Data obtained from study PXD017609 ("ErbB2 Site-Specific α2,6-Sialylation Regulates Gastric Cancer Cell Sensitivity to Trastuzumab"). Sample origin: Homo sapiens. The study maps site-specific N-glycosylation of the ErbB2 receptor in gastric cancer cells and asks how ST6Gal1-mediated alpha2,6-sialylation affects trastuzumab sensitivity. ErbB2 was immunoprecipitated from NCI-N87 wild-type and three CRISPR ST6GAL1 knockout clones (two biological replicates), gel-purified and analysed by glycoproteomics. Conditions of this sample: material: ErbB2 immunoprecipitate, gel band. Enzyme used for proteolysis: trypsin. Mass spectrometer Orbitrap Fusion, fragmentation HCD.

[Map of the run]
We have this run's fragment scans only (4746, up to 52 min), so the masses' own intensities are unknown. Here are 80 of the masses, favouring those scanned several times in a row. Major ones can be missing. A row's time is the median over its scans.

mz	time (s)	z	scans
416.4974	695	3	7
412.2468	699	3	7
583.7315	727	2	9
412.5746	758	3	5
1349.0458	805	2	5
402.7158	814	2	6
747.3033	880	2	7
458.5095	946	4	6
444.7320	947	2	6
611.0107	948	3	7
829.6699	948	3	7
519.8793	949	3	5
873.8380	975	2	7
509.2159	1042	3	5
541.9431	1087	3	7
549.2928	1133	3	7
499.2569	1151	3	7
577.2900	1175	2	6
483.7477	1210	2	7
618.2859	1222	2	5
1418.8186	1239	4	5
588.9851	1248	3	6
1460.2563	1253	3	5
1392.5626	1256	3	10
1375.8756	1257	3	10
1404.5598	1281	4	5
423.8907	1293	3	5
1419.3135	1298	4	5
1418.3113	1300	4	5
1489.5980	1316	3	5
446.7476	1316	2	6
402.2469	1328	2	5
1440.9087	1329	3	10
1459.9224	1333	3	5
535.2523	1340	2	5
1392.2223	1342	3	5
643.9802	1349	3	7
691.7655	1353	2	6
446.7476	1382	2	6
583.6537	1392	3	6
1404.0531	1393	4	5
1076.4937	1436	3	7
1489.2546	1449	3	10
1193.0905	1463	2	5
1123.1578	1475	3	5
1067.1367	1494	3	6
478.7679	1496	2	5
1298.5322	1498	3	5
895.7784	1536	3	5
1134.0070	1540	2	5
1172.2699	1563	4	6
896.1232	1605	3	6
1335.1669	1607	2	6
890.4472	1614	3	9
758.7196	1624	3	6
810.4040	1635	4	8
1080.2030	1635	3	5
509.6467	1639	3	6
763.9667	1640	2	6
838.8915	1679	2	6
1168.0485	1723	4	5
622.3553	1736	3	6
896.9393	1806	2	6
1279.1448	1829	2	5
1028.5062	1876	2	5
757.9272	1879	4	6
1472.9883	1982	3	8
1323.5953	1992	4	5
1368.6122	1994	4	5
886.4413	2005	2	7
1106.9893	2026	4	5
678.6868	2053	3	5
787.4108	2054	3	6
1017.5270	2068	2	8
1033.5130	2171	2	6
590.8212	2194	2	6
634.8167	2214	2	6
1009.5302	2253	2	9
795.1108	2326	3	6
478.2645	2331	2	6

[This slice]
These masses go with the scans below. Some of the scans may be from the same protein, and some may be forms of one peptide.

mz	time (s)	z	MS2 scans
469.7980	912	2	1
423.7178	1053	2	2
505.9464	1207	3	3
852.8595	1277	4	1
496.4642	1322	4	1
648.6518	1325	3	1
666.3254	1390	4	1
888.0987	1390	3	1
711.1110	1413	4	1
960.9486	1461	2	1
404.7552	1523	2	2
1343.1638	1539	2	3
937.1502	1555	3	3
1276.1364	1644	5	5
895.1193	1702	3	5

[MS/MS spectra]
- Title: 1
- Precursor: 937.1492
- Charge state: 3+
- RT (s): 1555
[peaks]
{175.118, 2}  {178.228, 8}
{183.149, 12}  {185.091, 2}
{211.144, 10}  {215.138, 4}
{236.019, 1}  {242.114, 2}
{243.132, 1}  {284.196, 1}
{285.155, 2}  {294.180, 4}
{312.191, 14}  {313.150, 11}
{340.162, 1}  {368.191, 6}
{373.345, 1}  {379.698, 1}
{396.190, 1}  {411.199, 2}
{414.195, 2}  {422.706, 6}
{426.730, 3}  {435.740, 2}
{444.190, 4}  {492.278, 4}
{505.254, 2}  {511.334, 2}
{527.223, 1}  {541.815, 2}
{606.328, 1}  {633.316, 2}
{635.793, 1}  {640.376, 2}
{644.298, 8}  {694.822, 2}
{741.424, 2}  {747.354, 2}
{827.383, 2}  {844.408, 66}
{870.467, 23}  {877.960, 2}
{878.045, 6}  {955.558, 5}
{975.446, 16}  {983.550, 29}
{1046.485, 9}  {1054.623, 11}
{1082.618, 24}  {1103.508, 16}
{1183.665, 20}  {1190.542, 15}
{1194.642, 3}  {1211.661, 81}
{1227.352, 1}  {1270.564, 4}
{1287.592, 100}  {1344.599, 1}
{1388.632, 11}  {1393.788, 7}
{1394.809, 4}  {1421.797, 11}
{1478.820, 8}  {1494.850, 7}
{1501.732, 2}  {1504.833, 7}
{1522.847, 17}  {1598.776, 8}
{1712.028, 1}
Candidates, best first:
1) RLLQETELVEPLTPSGAMPNQAQMR 0.99
Peak annotations: 1287.592 -> y12 | 1211.661 -> b10 | 844.408 -> y7 | 983.550 -> b8 | 1082.618 -> b9 | 870.467 -> b7 | 1183.665 -> a10 | 1522.847 -> b13 | 1103.508 -> y10 | 975.446 -> y8 | 1190.542 -> y11 | 312.191 -> PLT internal | 183.149 -> PL-28 internal | 1054.623 -> a9 | 313.150 -> PSGA internal | 1388.632 -> y13 | 1421.797 -> b12 | 211.144 -> PL internal | 1046.485 -> y9 | 644.298 -> y12^2 | 1598.776 -> y15 | 1494.850 -> a13 | 1504.833 -> b13-18 | 422.706 -> y7^2 | 955.558 -> a8 | 215.138 -> LT internal | 492.278 -> b8^2 | 1270.564 -> y12-17 | 444.190 -> PSGAM internal | 294.180 -> PLT-18 internal | 1194.642 -> b10-17 | 426.730 -> b7-18^2 | 505.254 -> y4 | 414.195 -> y7-17^2 | 1501.732 -> y14 | 741.424 -> b6 | 242.114 -> PSG internal | 827.383 -> y7-17 | 747.354 -> y6 | 640.376 -> b5 | 511.334 -> b4 | 175.118 -> y1 | 633.316 -> y5 | 541.815 -> b9^2 | 411.199 -> PNQA internal | 185.091 -> PS internal | 435.740 -> b7^2 | 694.822 -> y13^2 | 340.162 -> PNQ internal | 243.132 -> EL internal

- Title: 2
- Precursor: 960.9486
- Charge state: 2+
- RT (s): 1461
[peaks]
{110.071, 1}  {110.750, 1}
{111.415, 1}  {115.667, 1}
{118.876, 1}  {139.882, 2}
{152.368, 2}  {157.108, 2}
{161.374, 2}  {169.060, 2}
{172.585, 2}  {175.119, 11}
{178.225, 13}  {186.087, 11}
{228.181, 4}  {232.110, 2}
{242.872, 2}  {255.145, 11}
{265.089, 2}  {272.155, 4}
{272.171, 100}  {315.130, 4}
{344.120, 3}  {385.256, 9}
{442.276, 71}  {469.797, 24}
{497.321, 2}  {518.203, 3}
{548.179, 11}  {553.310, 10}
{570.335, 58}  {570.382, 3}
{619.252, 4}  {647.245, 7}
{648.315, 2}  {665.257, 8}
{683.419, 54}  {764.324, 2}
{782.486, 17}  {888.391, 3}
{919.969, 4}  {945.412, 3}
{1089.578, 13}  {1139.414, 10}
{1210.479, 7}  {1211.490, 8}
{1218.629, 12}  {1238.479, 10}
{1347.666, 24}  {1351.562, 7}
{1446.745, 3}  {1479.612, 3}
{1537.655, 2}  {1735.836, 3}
Candidates, best first:
1) GQEC(cam)VEEC(triox)RVLQGLPR 0.90
Peak annotations: 272.171 -> y2 | 442.276 -> y4 | 570.335 -> y5 | 683.419 -> y6 | 1347.666 -> y11 | 469.797 -> y8^2 | 782.486 -> y7 | 1089.578 -> y9 | 1218.629 -> y10 | 255.145 -> y2-17 | 175.119 -> y1 | 186.087 -> b2 | 553.310 -> y5-17 | 1238.479 -> b10 | 1139.414 -> b9 | 385.256 -> y3 | 1211.490 -> a10+i | 1210.479 -> a10 | 1351.562 -> b11 | 315.130 -> b3 | 1479.612 -> b12 | 1446.745 -> y12 | 497.321 -> RVLQ internal | 169.060 -> b2-17 | 157.108 -> y1-18

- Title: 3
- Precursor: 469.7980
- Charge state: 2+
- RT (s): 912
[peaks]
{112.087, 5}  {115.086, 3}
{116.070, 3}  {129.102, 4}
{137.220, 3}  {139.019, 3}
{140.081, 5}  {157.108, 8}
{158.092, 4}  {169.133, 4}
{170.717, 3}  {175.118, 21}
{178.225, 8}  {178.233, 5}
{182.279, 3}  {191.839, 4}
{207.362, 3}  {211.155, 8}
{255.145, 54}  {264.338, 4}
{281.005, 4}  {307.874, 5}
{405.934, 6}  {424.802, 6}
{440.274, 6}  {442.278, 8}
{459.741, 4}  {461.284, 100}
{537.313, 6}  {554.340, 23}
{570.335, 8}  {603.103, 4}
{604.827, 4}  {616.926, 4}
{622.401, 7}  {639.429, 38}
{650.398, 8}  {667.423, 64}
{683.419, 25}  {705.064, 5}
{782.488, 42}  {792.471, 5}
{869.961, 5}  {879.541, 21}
Relative to scan 2, the neutral mass is about 982.30 Da lighter. The peaks in common include that scan's y1, y4, y5, y6 and y7.
Candidates, best first:
1) RVLQGLPR 0.99
Peak annotations: 461.284 -> prec-17^2 | 667.423 -> b6 | 255.145 -> y2-17 | 782.488 -> y7 | 639.429 -> a6 | 683.419 -> y6 | 554.340 -> b5 | 175.118 -> y1 | 650.398 -> b6-17 | 442.278 -> y4 | 570.335 -> y5 | 157.108 -> y1-18 | 537.313 -> b5-17 | 112.087 -> immonium R-17 | 158.092 -> y1-17

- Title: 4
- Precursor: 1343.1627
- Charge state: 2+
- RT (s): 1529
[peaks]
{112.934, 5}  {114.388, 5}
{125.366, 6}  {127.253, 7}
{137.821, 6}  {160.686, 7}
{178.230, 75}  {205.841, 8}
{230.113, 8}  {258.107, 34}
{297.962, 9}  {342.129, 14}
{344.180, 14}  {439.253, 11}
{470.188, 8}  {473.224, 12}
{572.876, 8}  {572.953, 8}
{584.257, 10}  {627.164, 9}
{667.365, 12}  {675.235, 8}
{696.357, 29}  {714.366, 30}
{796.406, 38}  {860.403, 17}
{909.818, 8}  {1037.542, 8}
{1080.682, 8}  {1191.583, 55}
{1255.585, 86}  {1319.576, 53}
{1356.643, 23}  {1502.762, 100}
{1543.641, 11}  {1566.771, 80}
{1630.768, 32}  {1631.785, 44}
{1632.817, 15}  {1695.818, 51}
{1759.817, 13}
Candidates, best first:
1) LLQETELVEPLTPSGAM(ox)PNQAQM(ox)R 0.40
Peak annotations: 1255.585 -> y12-64 | 1566.771 -> y15-64 | 1319.576 -> y12 | 1695.818 -> y16-64 | 796.406 -> y7-64 | 1630.768 -> y15 | 714.366 -> b6 | 696.357 -> b6-18 | 860.403 -> y7 | 1759.817 -> y16 | 1037.542 -> b9-18

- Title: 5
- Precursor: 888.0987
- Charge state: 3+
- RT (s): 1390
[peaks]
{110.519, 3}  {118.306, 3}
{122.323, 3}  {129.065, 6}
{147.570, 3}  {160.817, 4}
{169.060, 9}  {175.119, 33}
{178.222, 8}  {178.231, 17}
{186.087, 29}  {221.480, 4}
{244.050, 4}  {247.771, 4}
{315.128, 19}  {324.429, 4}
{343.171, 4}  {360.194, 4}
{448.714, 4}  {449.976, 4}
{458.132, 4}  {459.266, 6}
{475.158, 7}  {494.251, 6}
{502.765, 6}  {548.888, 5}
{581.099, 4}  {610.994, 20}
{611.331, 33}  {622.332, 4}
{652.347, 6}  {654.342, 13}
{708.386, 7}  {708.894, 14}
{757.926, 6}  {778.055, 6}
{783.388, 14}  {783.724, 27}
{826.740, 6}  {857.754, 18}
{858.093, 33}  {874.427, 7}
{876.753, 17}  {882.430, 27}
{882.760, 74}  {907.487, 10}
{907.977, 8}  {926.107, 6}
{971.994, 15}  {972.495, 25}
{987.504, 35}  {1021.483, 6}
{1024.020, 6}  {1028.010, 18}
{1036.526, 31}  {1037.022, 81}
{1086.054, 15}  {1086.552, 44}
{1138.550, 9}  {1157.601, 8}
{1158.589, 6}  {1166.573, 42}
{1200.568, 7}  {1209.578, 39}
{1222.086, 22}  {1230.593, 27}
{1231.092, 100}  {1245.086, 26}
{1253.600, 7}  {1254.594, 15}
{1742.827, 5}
Relative to scan 2, the neutral mass is about 741.39 Da heavier. Shared peaks include scan 2's b2, b3 and y1.
Candidates, best first:
1) GQEC(cam)VEEC(cam)RVLQGLPREYVNAR 0.99
Peak annotations: 882.760 -> prec-17^3+i | 987.504 -> y8-17 | 175.119 -> y1 | 1036.526 -> y17-17^2 | 186.087 -> b2 | 783.724 -> y19^3+i | 1230.593 -> y20-17^2 | 882.430 -> prec-17^3 | 972.495 -> y16-17^2+i | 315.128 -> b3 | 971.994 -> y16-17^2 | 1086.054 -> y18-17^2 | 783.388 -> y19^3 | 169.060 -> b2-17 | 1157.601 -> y10-17 | 1200.568 -> b20-17^2 | 708.386 -> y12^2 | 475.158 -> b4 | 502.765 -> y8^2 | 459.266 -> y4 | 494.251 -> y8-17^2 | 757.926 -> y13^2 | 622.332 -> y5 | 458.132 -> b4-17 | 343.171 -> y3-17 | 360.194 -> y3

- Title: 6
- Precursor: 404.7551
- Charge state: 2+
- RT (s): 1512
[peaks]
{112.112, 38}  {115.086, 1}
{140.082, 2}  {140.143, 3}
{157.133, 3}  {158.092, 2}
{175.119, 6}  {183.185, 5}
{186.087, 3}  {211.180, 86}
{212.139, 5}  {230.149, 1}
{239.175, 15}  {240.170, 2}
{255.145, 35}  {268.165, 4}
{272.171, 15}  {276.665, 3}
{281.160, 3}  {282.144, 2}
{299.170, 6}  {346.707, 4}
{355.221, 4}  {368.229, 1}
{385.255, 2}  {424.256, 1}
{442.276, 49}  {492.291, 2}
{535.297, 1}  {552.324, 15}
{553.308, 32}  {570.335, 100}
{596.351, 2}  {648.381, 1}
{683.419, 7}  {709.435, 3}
Compared with scan 3, the neutral mass is about 130.09 Da lighter. Recurring here: scan 3's y1, y4, y5 and y6. Shifted by that mass: scan 3's b5 to 424.256 (b4 here).
Candidates, best first:
1) (+26)-VLQGLPR 0.80
Peak annotations: 570.335 -> y5 | 211.180 -> a2 | 442.276 -> y4 | 255.145 -> y2-17 | 553.308 -> y5-17 | 272.171 -> y2 | 239.175 -> b2 | 683.419 -> y6 | 175.119 -> y1 | 299.170 -> LQG internal | 268.165 -> GLP internal | 186.087 -> QG internal | 158.092 -> y1-17 | 385.255 -> y3 | 368.229 -> y3-17 | 424.256 -> b4

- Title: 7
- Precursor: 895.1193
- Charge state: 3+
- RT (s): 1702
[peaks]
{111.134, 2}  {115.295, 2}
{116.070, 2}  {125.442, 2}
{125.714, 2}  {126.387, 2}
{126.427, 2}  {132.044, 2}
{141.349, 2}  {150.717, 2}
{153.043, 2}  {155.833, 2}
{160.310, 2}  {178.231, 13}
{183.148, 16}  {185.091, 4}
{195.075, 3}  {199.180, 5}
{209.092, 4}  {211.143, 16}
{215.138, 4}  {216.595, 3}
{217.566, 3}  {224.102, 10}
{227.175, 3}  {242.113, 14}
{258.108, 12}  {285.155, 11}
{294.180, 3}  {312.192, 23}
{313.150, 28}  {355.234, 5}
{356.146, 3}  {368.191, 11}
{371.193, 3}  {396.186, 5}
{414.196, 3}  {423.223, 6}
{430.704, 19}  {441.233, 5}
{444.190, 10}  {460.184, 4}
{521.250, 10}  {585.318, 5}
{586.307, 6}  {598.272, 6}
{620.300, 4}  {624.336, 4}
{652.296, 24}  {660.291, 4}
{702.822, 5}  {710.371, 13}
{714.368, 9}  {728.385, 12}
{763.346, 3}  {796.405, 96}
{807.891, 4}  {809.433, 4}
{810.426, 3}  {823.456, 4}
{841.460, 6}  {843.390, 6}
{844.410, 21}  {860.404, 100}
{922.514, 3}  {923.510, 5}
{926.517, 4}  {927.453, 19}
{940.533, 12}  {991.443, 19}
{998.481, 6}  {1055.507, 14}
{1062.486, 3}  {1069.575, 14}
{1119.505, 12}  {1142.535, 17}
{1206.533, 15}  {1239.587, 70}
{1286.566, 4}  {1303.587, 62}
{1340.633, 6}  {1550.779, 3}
Candidates, best first:
1) LLQETE(me)LVEPLTPSGAMPNQAQM(ox)R 0.80
2) LLQE(me)TELVEPLTPSGAMPNQAQM(ox)R 0.10
Same sequence; the site is what is uncertain.
Peak annotations (best match): 860.404 -> y7 | 796.405 -> y7-64 | 1239.587 -> y12-64 | 1303.587 -> y12 | 313.150 -> PSGA internal | 652.296 -> y12^2 | 312.192 -> PLT internal | 991.443 -> y8 | 430.704 -> y7^2 | 1142.535 -> y11-64 | 183.148 -> PL-28 internal | 211.143 -> PL internal | 1206.533 -> y11 | 242.113 -> PSG internal | 1055.507 -> y10-64 | 1069.575 -> b9 | 710.371 -> b6-18 | 728.385 -> b6 | 258.108 -> QE internal | 940.533 -> b8 | 1119.505 -> y10 | 521.250 -> y4 | 444.190 -> PSGAM internal | 224.102 -> PSG-18 internal | 841.460 -> b7 | 998.481 -> y9-64 | 1340.633 -> y13-64 | 199.180 -> a2 | 923.510 -> b8-17 | 702.822 -> y13^2 | 355.234 -> b3 | 441.233 -> EPLT internal | 585.318 -> b5 | 1286.566 -> y12-17 | 215.138 -> LT internal | 620.300 -> y12-64^2 | 823.456 -> b7-18 | 807.891 -> y15^2 | 185.091 -> PS internal | 227.175 -> b2 | 1062.486 -> y9 | 922.514 -> b8-18 | 1550.779 -> y15-64 | 294.180 -> PLT-18 internal | 371.193 -> LQE internal | 763.346 -> y6

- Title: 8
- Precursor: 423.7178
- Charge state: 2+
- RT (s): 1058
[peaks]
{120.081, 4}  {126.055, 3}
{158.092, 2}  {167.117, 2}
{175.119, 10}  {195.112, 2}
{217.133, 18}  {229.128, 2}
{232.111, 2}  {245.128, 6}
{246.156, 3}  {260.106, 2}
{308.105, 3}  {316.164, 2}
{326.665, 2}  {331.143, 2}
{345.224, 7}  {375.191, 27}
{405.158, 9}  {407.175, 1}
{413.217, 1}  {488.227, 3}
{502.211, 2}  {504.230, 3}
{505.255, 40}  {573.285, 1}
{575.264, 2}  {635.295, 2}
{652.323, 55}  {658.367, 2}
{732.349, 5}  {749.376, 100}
Candidates, best first:
1) PPFC(cam)VAR 0.99
Peak annotations: 749.376 -> y6 | 652.323 -> y5 | 505.255 -> y4 | 375.191 -> y6^2 | 217.133 -> PF-28 internal | 175.119 -> y1 | 405.158 -> PFC(cam) internal | 345.224 -> y3 | 245.128 -> PF internal | 732.349 -> y6-17 | 120.081 -> immonium F | 488.227 -> y4-17 | 246.156 -> y2 | 504.230 -> PFC(cam)V internal | 308.105 -> FC(cam) internal | 158.092 -> y1-17 | 229.128 -> y2-17 | 502.211 -> b4 | 260.106 -> C(cam)V internal | 326.665 -> y5^2 | 331.143 -> C(cam)VA internal | 195.112 -> b2 | 575.264 -> PFC(cam)VA internal | 232.111 -> C(cam)V-28 internal | 167.117 -> a2 | 635.295 -> y5-17 | 407.175 -> FC(cam)V internal

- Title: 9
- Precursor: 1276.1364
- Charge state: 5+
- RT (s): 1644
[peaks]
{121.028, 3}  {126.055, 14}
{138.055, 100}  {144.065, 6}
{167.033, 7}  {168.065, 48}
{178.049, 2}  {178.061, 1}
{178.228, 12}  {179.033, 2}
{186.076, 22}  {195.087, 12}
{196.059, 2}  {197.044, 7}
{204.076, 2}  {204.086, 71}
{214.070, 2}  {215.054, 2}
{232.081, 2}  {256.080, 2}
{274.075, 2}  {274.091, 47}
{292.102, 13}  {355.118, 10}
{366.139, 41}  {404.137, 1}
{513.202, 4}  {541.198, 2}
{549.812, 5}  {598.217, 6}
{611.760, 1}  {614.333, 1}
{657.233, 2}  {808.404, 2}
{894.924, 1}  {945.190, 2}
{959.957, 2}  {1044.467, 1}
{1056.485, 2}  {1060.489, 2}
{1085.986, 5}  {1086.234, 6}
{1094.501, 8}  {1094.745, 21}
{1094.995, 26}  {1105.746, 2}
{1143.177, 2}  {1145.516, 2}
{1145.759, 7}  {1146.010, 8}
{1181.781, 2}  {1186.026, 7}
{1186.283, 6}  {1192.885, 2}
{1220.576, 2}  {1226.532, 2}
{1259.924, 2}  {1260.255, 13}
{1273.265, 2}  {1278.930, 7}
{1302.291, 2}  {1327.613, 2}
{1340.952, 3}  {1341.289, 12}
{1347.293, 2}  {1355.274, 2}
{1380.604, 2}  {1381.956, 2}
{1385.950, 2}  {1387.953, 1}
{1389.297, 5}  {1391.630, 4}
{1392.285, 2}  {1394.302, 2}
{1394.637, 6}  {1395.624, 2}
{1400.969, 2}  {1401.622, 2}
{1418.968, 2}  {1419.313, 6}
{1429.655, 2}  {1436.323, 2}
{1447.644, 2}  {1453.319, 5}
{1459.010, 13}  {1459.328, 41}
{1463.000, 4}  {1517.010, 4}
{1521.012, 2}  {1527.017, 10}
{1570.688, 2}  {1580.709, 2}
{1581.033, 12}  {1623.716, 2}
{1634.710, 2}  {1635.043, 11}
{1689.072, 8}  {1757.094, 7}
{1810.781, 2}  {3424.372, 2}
Candidates, best first:
1) GHC(cam)WGPGPTQC(cam)VN(HexNAc4Hex5NeuAc2)C(cam)SQFLRGQEC(cam)VEEC(cam)RVLQGLPR 0.90
Peak annotations: 138.055 -> ox HexNAc fragment | 204.086 -> ox HexNAc | 168.065 -> ox HexNAc-2H2O | 274.091 -> ox NeuAc-H2O | 366.139 -> ox HexHexNAc | 1094.995 -> Y1^4+2i | 186.076 -> ox HexNAc-H2O | 1094.745 -> Y1^4+i | 292.102 -> ox NeuAc | 195.087 -> b2 | 355.118 -> b3 | 1094.501 -> Y1^4 | 144.065 -> ox HexNAc fragment | 598.217 -> b5 | 549.812 -> y9^2 | 513.202 -> a4 | 657.233 -> ox HexHexNAcNeuAc | 541.198 -> b4 | 808.404 -> y13^2 | 1634.710 -> Y4^3 | 1580.709 -> Y3^3 | 1273.265 -> y32^3 | 178.061 -> b3^2 | 614.333 -> y10^2 | 404.137 -> C(cam)WG internal

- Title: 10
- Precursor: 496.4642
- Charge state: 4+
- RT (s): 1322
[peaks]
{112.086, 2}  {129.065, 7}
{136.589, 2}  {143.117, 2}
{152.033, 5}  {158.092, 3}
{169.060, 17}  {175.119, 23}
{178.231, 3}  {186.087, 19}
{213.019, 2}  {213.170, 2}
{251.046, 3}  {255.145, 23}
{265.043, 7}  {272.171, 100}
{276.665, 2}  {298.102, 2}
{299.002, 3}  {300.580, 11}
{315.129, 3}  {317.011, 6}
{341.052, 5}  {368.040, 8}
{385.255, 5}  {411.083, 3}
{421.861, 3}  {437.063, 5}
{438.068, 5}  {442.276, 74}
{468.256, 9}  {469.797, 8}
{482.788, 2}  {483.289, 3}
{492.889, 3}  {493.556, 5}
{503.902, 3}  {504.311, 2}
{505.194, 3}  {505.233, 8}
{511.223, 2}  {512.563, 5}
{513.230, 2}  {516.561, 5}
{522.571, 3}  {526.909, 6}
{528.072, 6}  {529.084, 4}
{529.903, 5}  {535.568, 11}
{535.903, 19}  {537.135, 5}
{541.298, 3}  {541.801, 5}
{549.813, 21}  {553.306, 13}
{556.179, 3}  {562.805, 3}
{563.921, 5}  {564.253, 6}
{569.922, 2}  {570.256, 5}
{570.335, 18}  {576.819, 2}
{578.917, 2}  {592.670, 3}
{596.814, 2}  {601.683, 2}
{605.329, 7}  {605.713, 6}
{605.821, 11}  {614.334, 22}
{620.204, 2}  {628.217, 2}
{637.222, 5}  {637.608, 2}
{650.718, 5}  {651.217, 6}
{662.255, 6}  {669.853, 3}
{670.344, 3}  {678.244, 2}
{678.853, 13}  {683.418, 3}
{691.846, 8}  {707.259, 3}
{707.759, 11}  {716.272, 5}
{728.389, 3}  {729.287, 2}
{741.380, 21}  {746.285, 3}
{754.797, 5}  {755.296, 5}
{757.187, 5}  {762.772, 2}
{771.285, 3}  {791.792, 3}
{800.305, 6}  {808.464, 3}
Compared with scan 2, the neutral mass is about 61.95 Da heavier. The peaks in common include scan 2's b2, y1, y2, y3, y4, y5, y6 and y8^2.
Candidates, best first:
1) GQEC(cam)VEEC(cam)RVLQGLPR plus an iron(III) ion in place of three protons (+52.911 Da), site not determined 0.90
Peak annotations: 272.171 -> y2 | 442.276 -> y4 | 175.119 -> y1 | 255.145 -> y2-17 | 614.334 -> y10^2 | 549.813 -> y9^2 | 186.087 -> b2 | 570.335 -> y5 | 169.060 -> b2-17 | 553.306 -> y5-17 | 678.853 -> y11^2 | 605.821 -> y10-17^2 | 469.797 -> y8^2 | 368.040 -> b3 | 605.329 -> y10-18^2 | 651.217 -> b10^2+i | 528.072 -> b4 | 385.255 -> y3 | 650.718 -> b10^2 | 158.092 -> a2 | 683.418 -> y6 | 707.259 -> b11^2 | 541.298 -> y9-17^2 | 771.285 -> b12^2 | 728.389 -> y12^2 | 669.853 -> y11-18^2 | 670.344 -> y11-17^2 | 592.670 -> b9-17^2 | 136.589 -> y2^2 | 762.772 -> b12-17^2 | 112.086 -> immonium R-17

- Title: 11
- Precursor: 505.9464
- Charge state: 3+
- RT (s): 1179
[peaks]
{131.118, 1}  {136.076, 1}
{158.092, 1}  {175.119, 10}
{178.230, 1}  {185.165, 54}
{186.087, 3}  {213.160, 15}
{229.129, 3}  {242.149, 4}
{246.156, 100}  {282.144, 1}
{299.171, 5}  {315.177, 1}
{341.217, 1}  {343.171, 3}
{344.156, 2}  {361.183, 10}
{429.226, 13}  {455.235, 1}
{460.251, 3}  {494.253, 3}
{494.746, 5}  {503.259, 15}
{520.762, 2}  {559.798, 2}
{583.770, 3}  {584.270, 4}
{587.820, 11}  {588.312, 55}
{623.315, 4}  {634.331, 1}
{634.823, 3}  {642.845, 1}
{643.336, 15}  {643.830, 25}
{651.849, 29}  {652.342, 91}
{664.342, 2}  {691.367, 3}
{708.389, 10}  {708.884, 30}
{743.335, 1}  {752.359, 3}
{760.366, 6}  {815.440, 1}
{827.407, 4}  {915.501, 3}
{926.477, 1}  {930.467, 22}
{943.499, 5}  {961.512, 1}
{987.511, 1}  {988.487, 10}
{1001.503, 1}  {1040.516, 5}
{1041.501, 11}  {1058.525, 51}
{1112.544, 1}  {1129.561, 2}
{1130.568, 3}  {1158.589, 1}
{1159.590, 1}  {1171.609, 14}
Candidates, best first:
1) VLQGLPREYVN(deam)AR 0.99
Peak annotations: 246.156 -> y2 | 652.342 -> y11^2 | 588.312 -> y10^2 | 185.165 -> a2 | 708.884 -> y12^2 | 643.830 -> y11-17^2 | 503.259 -> y8^2 | 213.160 -> b2 | 643.336 -> y11-18^2 | 361.183 -> y3 | 175.119 -> y1 | 988.487 -> y8-17 | 760.366 -> PREYVN(deam) internal | 494.746 -> y8-17^2 | 299.171 -> LQG internal | 242.149 -> LQ internal | 623.315 -> y5 | 229.129 -> y2-17 | 460.251 -> y4 | 186.087 -> QG internal | 752.359 -> y6 | 343.171 -> y3-18 | 494.253 -> y8-18^2 | 559.798 -> y9^2 | 344.156 -> y3-17 | 158.092 -> y1-17 | 136.076 -> immonium Y | 341.217 -> b3 | 1159.590 -> y10-17+i | 1158.589 -> y10-17

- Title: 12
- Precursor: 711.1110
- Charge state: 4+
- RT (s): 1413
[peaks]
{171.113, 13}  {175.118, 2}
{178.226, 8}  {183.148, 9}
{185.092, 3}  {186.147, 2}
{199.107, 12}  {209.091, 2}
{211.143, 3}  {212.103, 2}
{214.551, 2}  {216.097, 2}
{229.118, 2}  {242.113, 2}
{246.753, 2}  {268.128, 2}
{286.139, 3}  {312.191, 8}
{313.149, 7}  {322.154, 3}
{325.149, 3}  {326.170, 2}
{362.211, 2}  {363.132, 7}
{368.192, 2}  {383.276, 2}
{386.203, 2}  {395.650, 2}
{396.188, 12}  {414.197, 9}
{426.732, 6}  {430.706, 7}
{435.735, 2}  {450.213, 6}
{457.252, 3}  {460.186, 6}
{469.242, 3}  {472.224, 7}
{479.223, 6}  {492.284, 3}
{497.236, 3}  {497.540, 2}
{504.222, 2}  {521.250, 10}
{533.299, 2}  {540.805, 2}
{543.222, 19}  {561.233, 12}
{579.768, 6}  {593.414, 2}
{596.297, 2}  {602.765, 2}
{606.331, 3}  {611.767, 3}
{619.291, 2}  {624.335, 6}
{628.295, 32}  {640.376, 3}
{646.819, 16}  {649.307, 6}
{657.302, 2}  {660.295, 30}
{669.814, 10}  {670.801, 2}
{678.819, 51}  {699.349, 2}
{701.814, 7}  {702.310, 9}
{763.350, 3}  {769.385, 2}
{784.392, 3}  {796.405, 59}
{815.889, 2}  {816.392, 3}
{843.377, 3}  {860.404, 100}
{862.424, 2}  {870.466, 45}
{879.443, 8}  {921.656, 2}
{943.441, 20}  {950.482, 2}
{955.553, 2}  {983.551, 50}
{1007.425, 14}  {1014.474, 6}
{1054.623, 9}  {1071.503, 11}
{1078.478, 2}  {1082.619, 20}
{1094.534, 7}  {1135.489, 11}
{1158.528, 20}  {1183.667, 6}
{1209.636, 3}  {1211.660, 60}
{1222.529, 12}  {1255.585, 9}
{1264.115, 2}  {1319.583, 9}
Relative to scan 1, the neutral mass is about 31.99 Da heavier. The peaks in common include that scan's b5, b7, b7^2, b8, b8^2, b9, b10 and y1. Moved by the same mass, divided by the ion's charge: that scan's y9 to 1078.478, y10 to 1135.489, y11 to 1222.529, y12 to 1319.583, y12^2 to 660.295.
Candidates, best first:
1) RLLQETELVEPLTPSGAM(ox)PNQAQM(ox)R 0.99
Peak annotations: 860.404 -> y7 | 1211.660 -> b10 | 796.405 -> y7-64 | 983.551 -> b8 | 870.466 -> b7 | 628.295 -> y12-64^2 | 660.295 -> y12^2 | 1082.619 -> b9 | 943.441 -> y8-64 | 1158.528 -> y11-64 | 171.113 -> TP-28 internal | 1222.529 -> y11 | 199.107 -> TP internal | 1071.503 -> y10-64 | 1135.489 -> y10 | 521.250 -> y4 | 702.310 -> y13-17^2 | 183.148 -> PL-28 internal | 1054.623 -> a9 | 1319.583 -> y12 | 1255.585 -> y12-64 | 312.191 -> PLT internal | 430.706 -> y7^2 | 472.224 -> y8-64^2 | 701.814 -> y13-18^2 | 363.132 -> SGAM(ox) internal | 313.149 -> PSGA internal | 1183.667 -> a10 | 649.307 -> y5 | 426.732 -> b7-18^2 | 579.768 -> y11-64^2 | 450.213 -> y3 | 460.186 -> PSGAM(ox) internal | 1014.474 -> y9-64 | 286.139 -> TPS internal | 611.767 -> y11^2 | 185.092 -> PS internal | 843.377 -> y7-17 | 457.252 -> y4-64 | 640.376 -> b5 | 322.154 -> y2 | 211.143 -> PL internal | 492.284 -> b8^2 | 816.392 -> y15^2+i | 606.331 -> b10^2 | 763.350 -> y6 | 504.222 -> y8^2 | 242.113 -> PSG internal | 602.765 -> y11-18^2 | 1078.478 -> y9 | 435.735 -> b7^2 | 815.889 -> y15^2 | 216.097 -> SGA internal | 268.128 -> TPS-18 internal | 326.170 -> VEP internal | 955.553 -> a8 | 212.103 -> PN internal | 175.118 -> y1 | 362.211 -> b6-18^2 | 699.349 -> y6-64 | 533.299 -> b9-17^2 | 383.276 -> b3 | 229.118 -> VE internal

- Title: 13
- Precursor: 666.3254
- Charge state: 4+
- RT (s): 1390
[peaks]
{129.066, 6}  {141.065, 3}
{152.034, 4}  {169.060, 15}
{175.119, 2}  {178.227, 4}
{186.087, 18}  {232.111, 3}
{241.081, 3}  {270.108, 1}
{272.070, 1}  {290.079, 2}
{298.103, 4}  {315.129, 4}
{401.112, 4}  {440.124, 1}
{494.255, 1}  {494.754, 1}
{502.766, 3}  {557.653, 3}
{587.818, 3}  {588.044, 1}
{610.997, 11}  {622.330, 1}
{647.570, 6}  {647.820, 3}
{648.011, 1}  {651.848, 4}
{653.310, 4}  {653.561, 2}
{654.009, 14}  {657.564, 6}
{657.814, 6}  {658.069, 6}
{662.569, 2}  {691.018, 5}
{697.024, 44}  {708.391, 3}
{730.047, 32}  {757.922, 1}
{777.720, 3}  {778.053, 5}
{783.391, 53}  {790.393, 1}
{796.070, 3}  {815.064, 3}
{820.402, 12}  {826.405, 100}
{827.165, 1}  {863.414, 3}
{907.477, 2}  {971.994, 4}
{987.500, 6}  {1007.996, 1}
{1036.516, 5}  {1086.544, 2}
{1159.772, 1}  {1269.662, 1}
The same neutral mass as scan 5, in a different charge state and at about the same time. The peaks in common include that scan's b2, b3, y1, y5, y8^2, y12^2, y13^2 and y19^3.
Candidates, best first:
1) GQEC(cam)VEEC(cam)RVLQGLPREYVNAR 0.99
Peak annotations: 826.405 -> y20^3 | 783.391 -> y19^3 | 697.024 -> y17^3 | 730.047 -> y18^3 | 186.087 -> b2 | 169.060 -> b2-17 | 654.009 -> y16^3 | 610.997 -> y15^3 | 987.500 -> y8-17 | 1036.516 -> y17-17^2 | 651.848 -> y11^2 | 971.994 -> y16-17^2 | 315.129 -> b3 | 298.103 -> b3-17 | 708.391 -> y12^2 | 587.818 -> y10^2 | 557.653 -> y14^3 | 502.766 -> y8^2 | 175.119 -> y1 | 290.079 -> EC(cam) internal | 907.477 -> y7 | 622.330 -> y5 | 272.070 -> EC(cam)-18 internal | 757.922 -> y13^2 | 494.754 -> y8-17^2+i | 494.255 -> y8-17^2

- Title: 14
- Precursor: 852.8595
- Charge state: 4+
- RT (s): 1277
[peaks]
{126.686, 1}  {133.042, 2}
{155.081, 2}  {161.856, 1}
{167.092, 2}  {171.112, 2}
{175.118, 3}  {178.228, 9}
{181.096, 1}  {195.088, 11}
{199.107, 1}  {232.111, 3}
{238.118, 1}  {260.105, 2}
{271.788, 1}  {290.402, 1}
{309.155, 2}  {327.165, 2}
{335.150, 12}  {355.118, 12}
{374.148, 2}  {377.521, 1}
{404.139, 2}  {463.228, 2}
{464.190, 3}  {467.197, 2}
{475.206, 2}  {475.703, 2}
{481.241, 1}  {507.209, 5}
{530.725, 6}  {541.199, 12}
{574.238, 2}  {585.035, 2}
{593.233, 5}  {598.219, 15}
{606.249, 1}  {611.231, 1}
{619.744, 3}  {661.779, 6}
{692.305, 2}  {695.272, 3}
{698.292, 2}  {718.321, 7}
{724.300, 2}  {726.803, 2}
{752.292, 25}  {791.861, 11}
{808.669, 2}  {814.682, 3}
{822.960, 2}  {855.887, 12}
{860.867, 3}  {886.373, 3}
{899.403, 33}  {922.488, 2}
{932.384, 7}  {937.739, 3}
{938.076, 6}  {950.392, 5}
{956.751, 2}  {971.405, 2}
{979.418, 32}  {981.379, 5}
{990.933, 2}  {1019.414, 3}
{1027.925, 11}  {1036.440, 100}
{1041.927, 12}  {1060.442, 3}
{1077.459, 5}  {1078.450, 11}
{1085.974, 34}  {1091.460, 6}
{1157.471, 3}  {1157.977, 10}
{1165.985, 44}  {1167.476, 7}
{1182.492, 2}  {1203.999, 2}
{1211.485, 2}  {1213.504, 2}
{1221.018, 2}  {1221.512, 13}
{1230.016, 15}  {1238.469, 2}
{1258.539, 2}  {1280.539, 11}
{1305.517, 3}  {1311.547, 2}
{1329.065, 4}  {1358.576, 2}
Candidates, best first:
1) GHC(cam)WGPGPTQC(cam)VNC(cam)SQFLRGQEC(cam)VEEC(cam)R 0.99
Peak annotations: 1036.440 -> y16^2 | 1165.985 -> y18^2 | 1085.974 -> y17^2 | 899.403 -> y14^2 | 979.418 -> y15^2 | 752.292 -> b7 | 1230.016 -> y19^2 | 598.219 -> b5 | 1221.512 -> y19-17^2 | 355.118 -> b3 | 335.150 -> y2 | 541.199 -> b4 | 855.887 -> y13^2 | 1078.450 -> b10 | 195.088 -> b2 | 1027.925 -> y16-17^2 | 1280.539 -> y20^2 | 791.861 -> y12^2 | 718.321 -> y11^2 | 932.384 -> b9-18 | 938.076 -> y23^3+i | 530.725 -> b10-18^2 | 661.779 -> y10^2 | 593.233 -> y4 | 950.392 -> b9 | 1077.459 -> y17-17^2 | 981.379 -> y7 | 1329.065 -> y21^2 | 695.272 -> b6 | 619.744 -> b11^2 | 464.190 -> y3 | 175.118 -> y1 | 1305.517 -> y10-17 | 232.111 -> C(cam)V-28 internal | 886.373 -> y21^3 | 1060.442 -> b10-18 | 1157.471 -> y18-17^2 | 937.739 -> y23^3 | 133.042 -> immonium C(cam) | 155.081 -> GP internal | 1238.469 -> b11 | 724.300 -> a7 | 404.139 -> C(cam)WG internal | 475.703 -> b9^2 | 956.751 -> y24^3 | 374.148 -> C(cam)VN internal | 327.165 -> PTQ internal | 1221.018 -> y19-18^2 | 167.092 -> a2 | 260.105 -> C(cam)V internal | 171.112 -> PT-28 internal | 692.305 -> y5 | 309.155 -> GPGP internal | 611.231 -> b11-17^2 | 481.241 -> PGPTQ internal | 199.107 -> PT internal | 181.096 -> PT-18 internal

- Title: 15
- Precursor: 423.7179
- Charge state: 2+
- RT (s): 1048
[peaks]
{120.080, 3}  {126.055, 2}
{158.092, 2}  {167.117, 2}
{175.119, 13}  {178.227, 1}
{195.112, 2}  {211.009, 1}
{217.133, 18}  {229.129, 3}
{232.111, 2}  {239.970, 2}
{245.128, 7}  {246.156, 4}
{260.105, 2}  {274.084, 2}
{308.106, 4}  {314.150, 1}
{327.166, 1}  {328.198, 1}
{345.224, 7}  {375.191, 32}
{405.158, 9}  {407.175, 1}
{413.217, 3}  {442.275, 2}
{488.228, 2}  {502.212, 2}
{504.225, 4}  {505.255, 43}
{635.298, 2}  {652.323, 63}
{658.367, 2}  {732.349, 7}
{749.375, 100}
Same precursor as scan 8 and at about the same time. Recurring here: that scan's b4, y1, y2, y3, y4, y5, y6 and y6^2.
Candidates, best first:
1) PPFC(cam)VAR 0.99
Peak annotations: 749.375 -> y6 | 652.323 -> y5 | 505.255 -> y4 | 375.191 -> y6^2 | 217.133 -> PF-28 internal | 175.119 -> y1 | 405.158 -> PFC(cam) internal | 345.224 -> y3 | 245.128 -> PF internal | 732.349 -> y6-17 | 308.106 -> FC(cam) internal | 246.156 -> y2 | 504.225 -> PFC(cam)V internal | 120.080 -> immonium F | 229.129 -> y2-17 | 488.228 -> y4-17 | 195.112 -> b2 | 232.111 -> C(cam)V-28 internal | 260.105 -> C(cam)V internal | 158.092 -> y1-17 | 167.117 -> a2 | 635.298 -> y5-17 | 502.212 -> b4 | 328.198 -> y3-17 | 407.175 -> FC(cam)V internal

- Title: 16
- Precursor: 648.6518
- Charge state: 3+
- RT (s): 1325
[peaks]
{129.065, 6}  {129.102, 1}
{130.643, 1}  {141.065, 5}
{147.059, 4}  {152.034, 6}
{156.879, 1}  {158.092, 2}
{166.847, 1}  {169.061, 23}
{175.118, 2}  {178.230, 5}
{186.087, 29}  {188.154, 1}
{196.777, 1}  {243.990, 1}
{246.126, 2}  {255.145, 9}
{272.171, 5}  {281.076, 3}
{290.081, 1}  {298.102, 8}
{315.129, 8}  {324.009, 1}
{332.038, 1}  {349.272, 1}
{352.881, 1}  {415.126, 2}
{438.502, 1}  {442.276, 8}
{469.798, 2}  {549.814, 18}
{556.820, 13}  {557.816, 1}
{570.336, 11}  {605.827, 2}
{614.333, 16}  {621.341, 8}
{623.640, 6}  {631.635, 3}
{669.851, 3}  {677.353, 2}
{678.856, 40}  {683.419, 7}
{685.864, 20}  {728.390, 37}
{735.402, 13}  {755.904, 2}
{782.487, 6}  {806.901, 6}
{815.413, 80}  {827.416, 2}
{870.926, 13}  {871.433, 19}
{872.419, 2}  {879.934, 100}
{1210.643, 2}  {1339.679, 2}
Compared with scan 2, this peptide measures about 23.05 Da heavier. Shared peaks include scan 2's b3, y1, y2, y4, y5, y6, y7 and y8^2.
Candidates, best first:
1) GQEC(cam)VE(me)EC(cam)RVLQGLPR 0.60
2) GQEC(cam)VEE(me)C(cam)RVLQGLPR 0.15
Same sequence; the site is what is uncertain.
Peak annotations (best match): 879.934 -> y14^2 | 815.413 -> y13^2 | 186.087 -> b2 | 169.061 -> b2-17 | 685.864 -> y11^2 | 871.433 -> y14-18^2+i | 549.814 -> y9^2 | 614.333 -> y10^2 | 870.926 -> y14-18^2 | 735.402 -> y12^2 | 570.336 -> y5 | 255.145 -> y2-17 | 442.276 -> y4 | 298.102 -> b3-17 | 315.129 -> b3 | 683.419 -> y6 | 782.487 -> y7 | 806.901 -> y13-17^2 | 272.171 -> y2 | 469.798 -> y8^2 | 1210.643 -> y10-17 | 677.353 -> y11-17^2 | 175.118 -> y1 | 158.092 -> a2 | 290.081 -> EC(cam) internal

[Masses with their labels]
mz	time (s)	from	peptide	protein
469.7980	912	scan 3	RVLQGLPR	ERBB2
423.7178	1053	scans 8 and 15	PPFC(cam)VAR	ERBB2
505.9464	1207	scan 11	VLQGLPREYVN(deam)AR	ERBB2
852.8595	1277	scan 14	GHC(cam)WGPGPTQC(cam)VNC(cam)SQFLRGQEC(cam)VEEC(cam)R	ERBB2
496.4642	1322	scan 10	GQEC(cam)VEEC(cam)RVLQGLPR and an iron(III) ion in place of three protons (+52.911 Da), position not fixed by the fragments	ERBB2
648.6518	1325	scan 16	GQEC(cam)VE(me)EC(cam)RVLQGLPR (uncertain)	ERBB2, if the peptide is right
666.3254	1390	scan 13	GQEC(cam)VEEC(cam)RVLQGLPREYVNAR	ERBB2
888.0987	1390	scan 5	GQEC(cam)VEEC(cam)RVLQGLPREYVNAR	ERBB2
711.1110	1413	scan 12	RLLQETELVEPLTPSGAM(ox)PNQAQM(ox)R	ERBB2
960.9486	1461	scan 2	GQEC(cam)VEEC(triox)RVLQGLPR	ERBB2
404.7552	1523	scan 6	(+26)-VLQGLPR (uncertain)	ERBB2, if the peptide is right
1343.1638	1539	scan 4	LLQETELVEPLTPSGAM(ox)PNQAQM(ox)R (only a guess)	ERBB2, if the peptide is right
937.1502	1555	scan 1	RLLQETELVEPLTPSGAMPNQAQMR	ERBB2
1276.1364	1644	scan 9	GHC(cam)WGPGPTQC(cam)VN(HexNAc4Hex5NeuAc2)C(cam)SQFLRGQEC(cam)VEEC(cam)RVLQGLPR	ERBB2
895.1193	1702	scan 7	LLQETE(me)LVEPLTPSGAMPNQAQM(ox)R (site uncertain)	ERBB2

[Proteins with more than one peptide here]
- Scans 1, 2, 3, 5, 7, 8, 9, 10, 11, 12, 13, 14 and 15: 9 peptides of Receptor tyrosine-protein kinase erbB-2 (ERBB2, P04626). These scans cover residues 518-558, 593-599 and 689-713 of its 1255 residues. Scans 4, 6 and 16 may belong here too.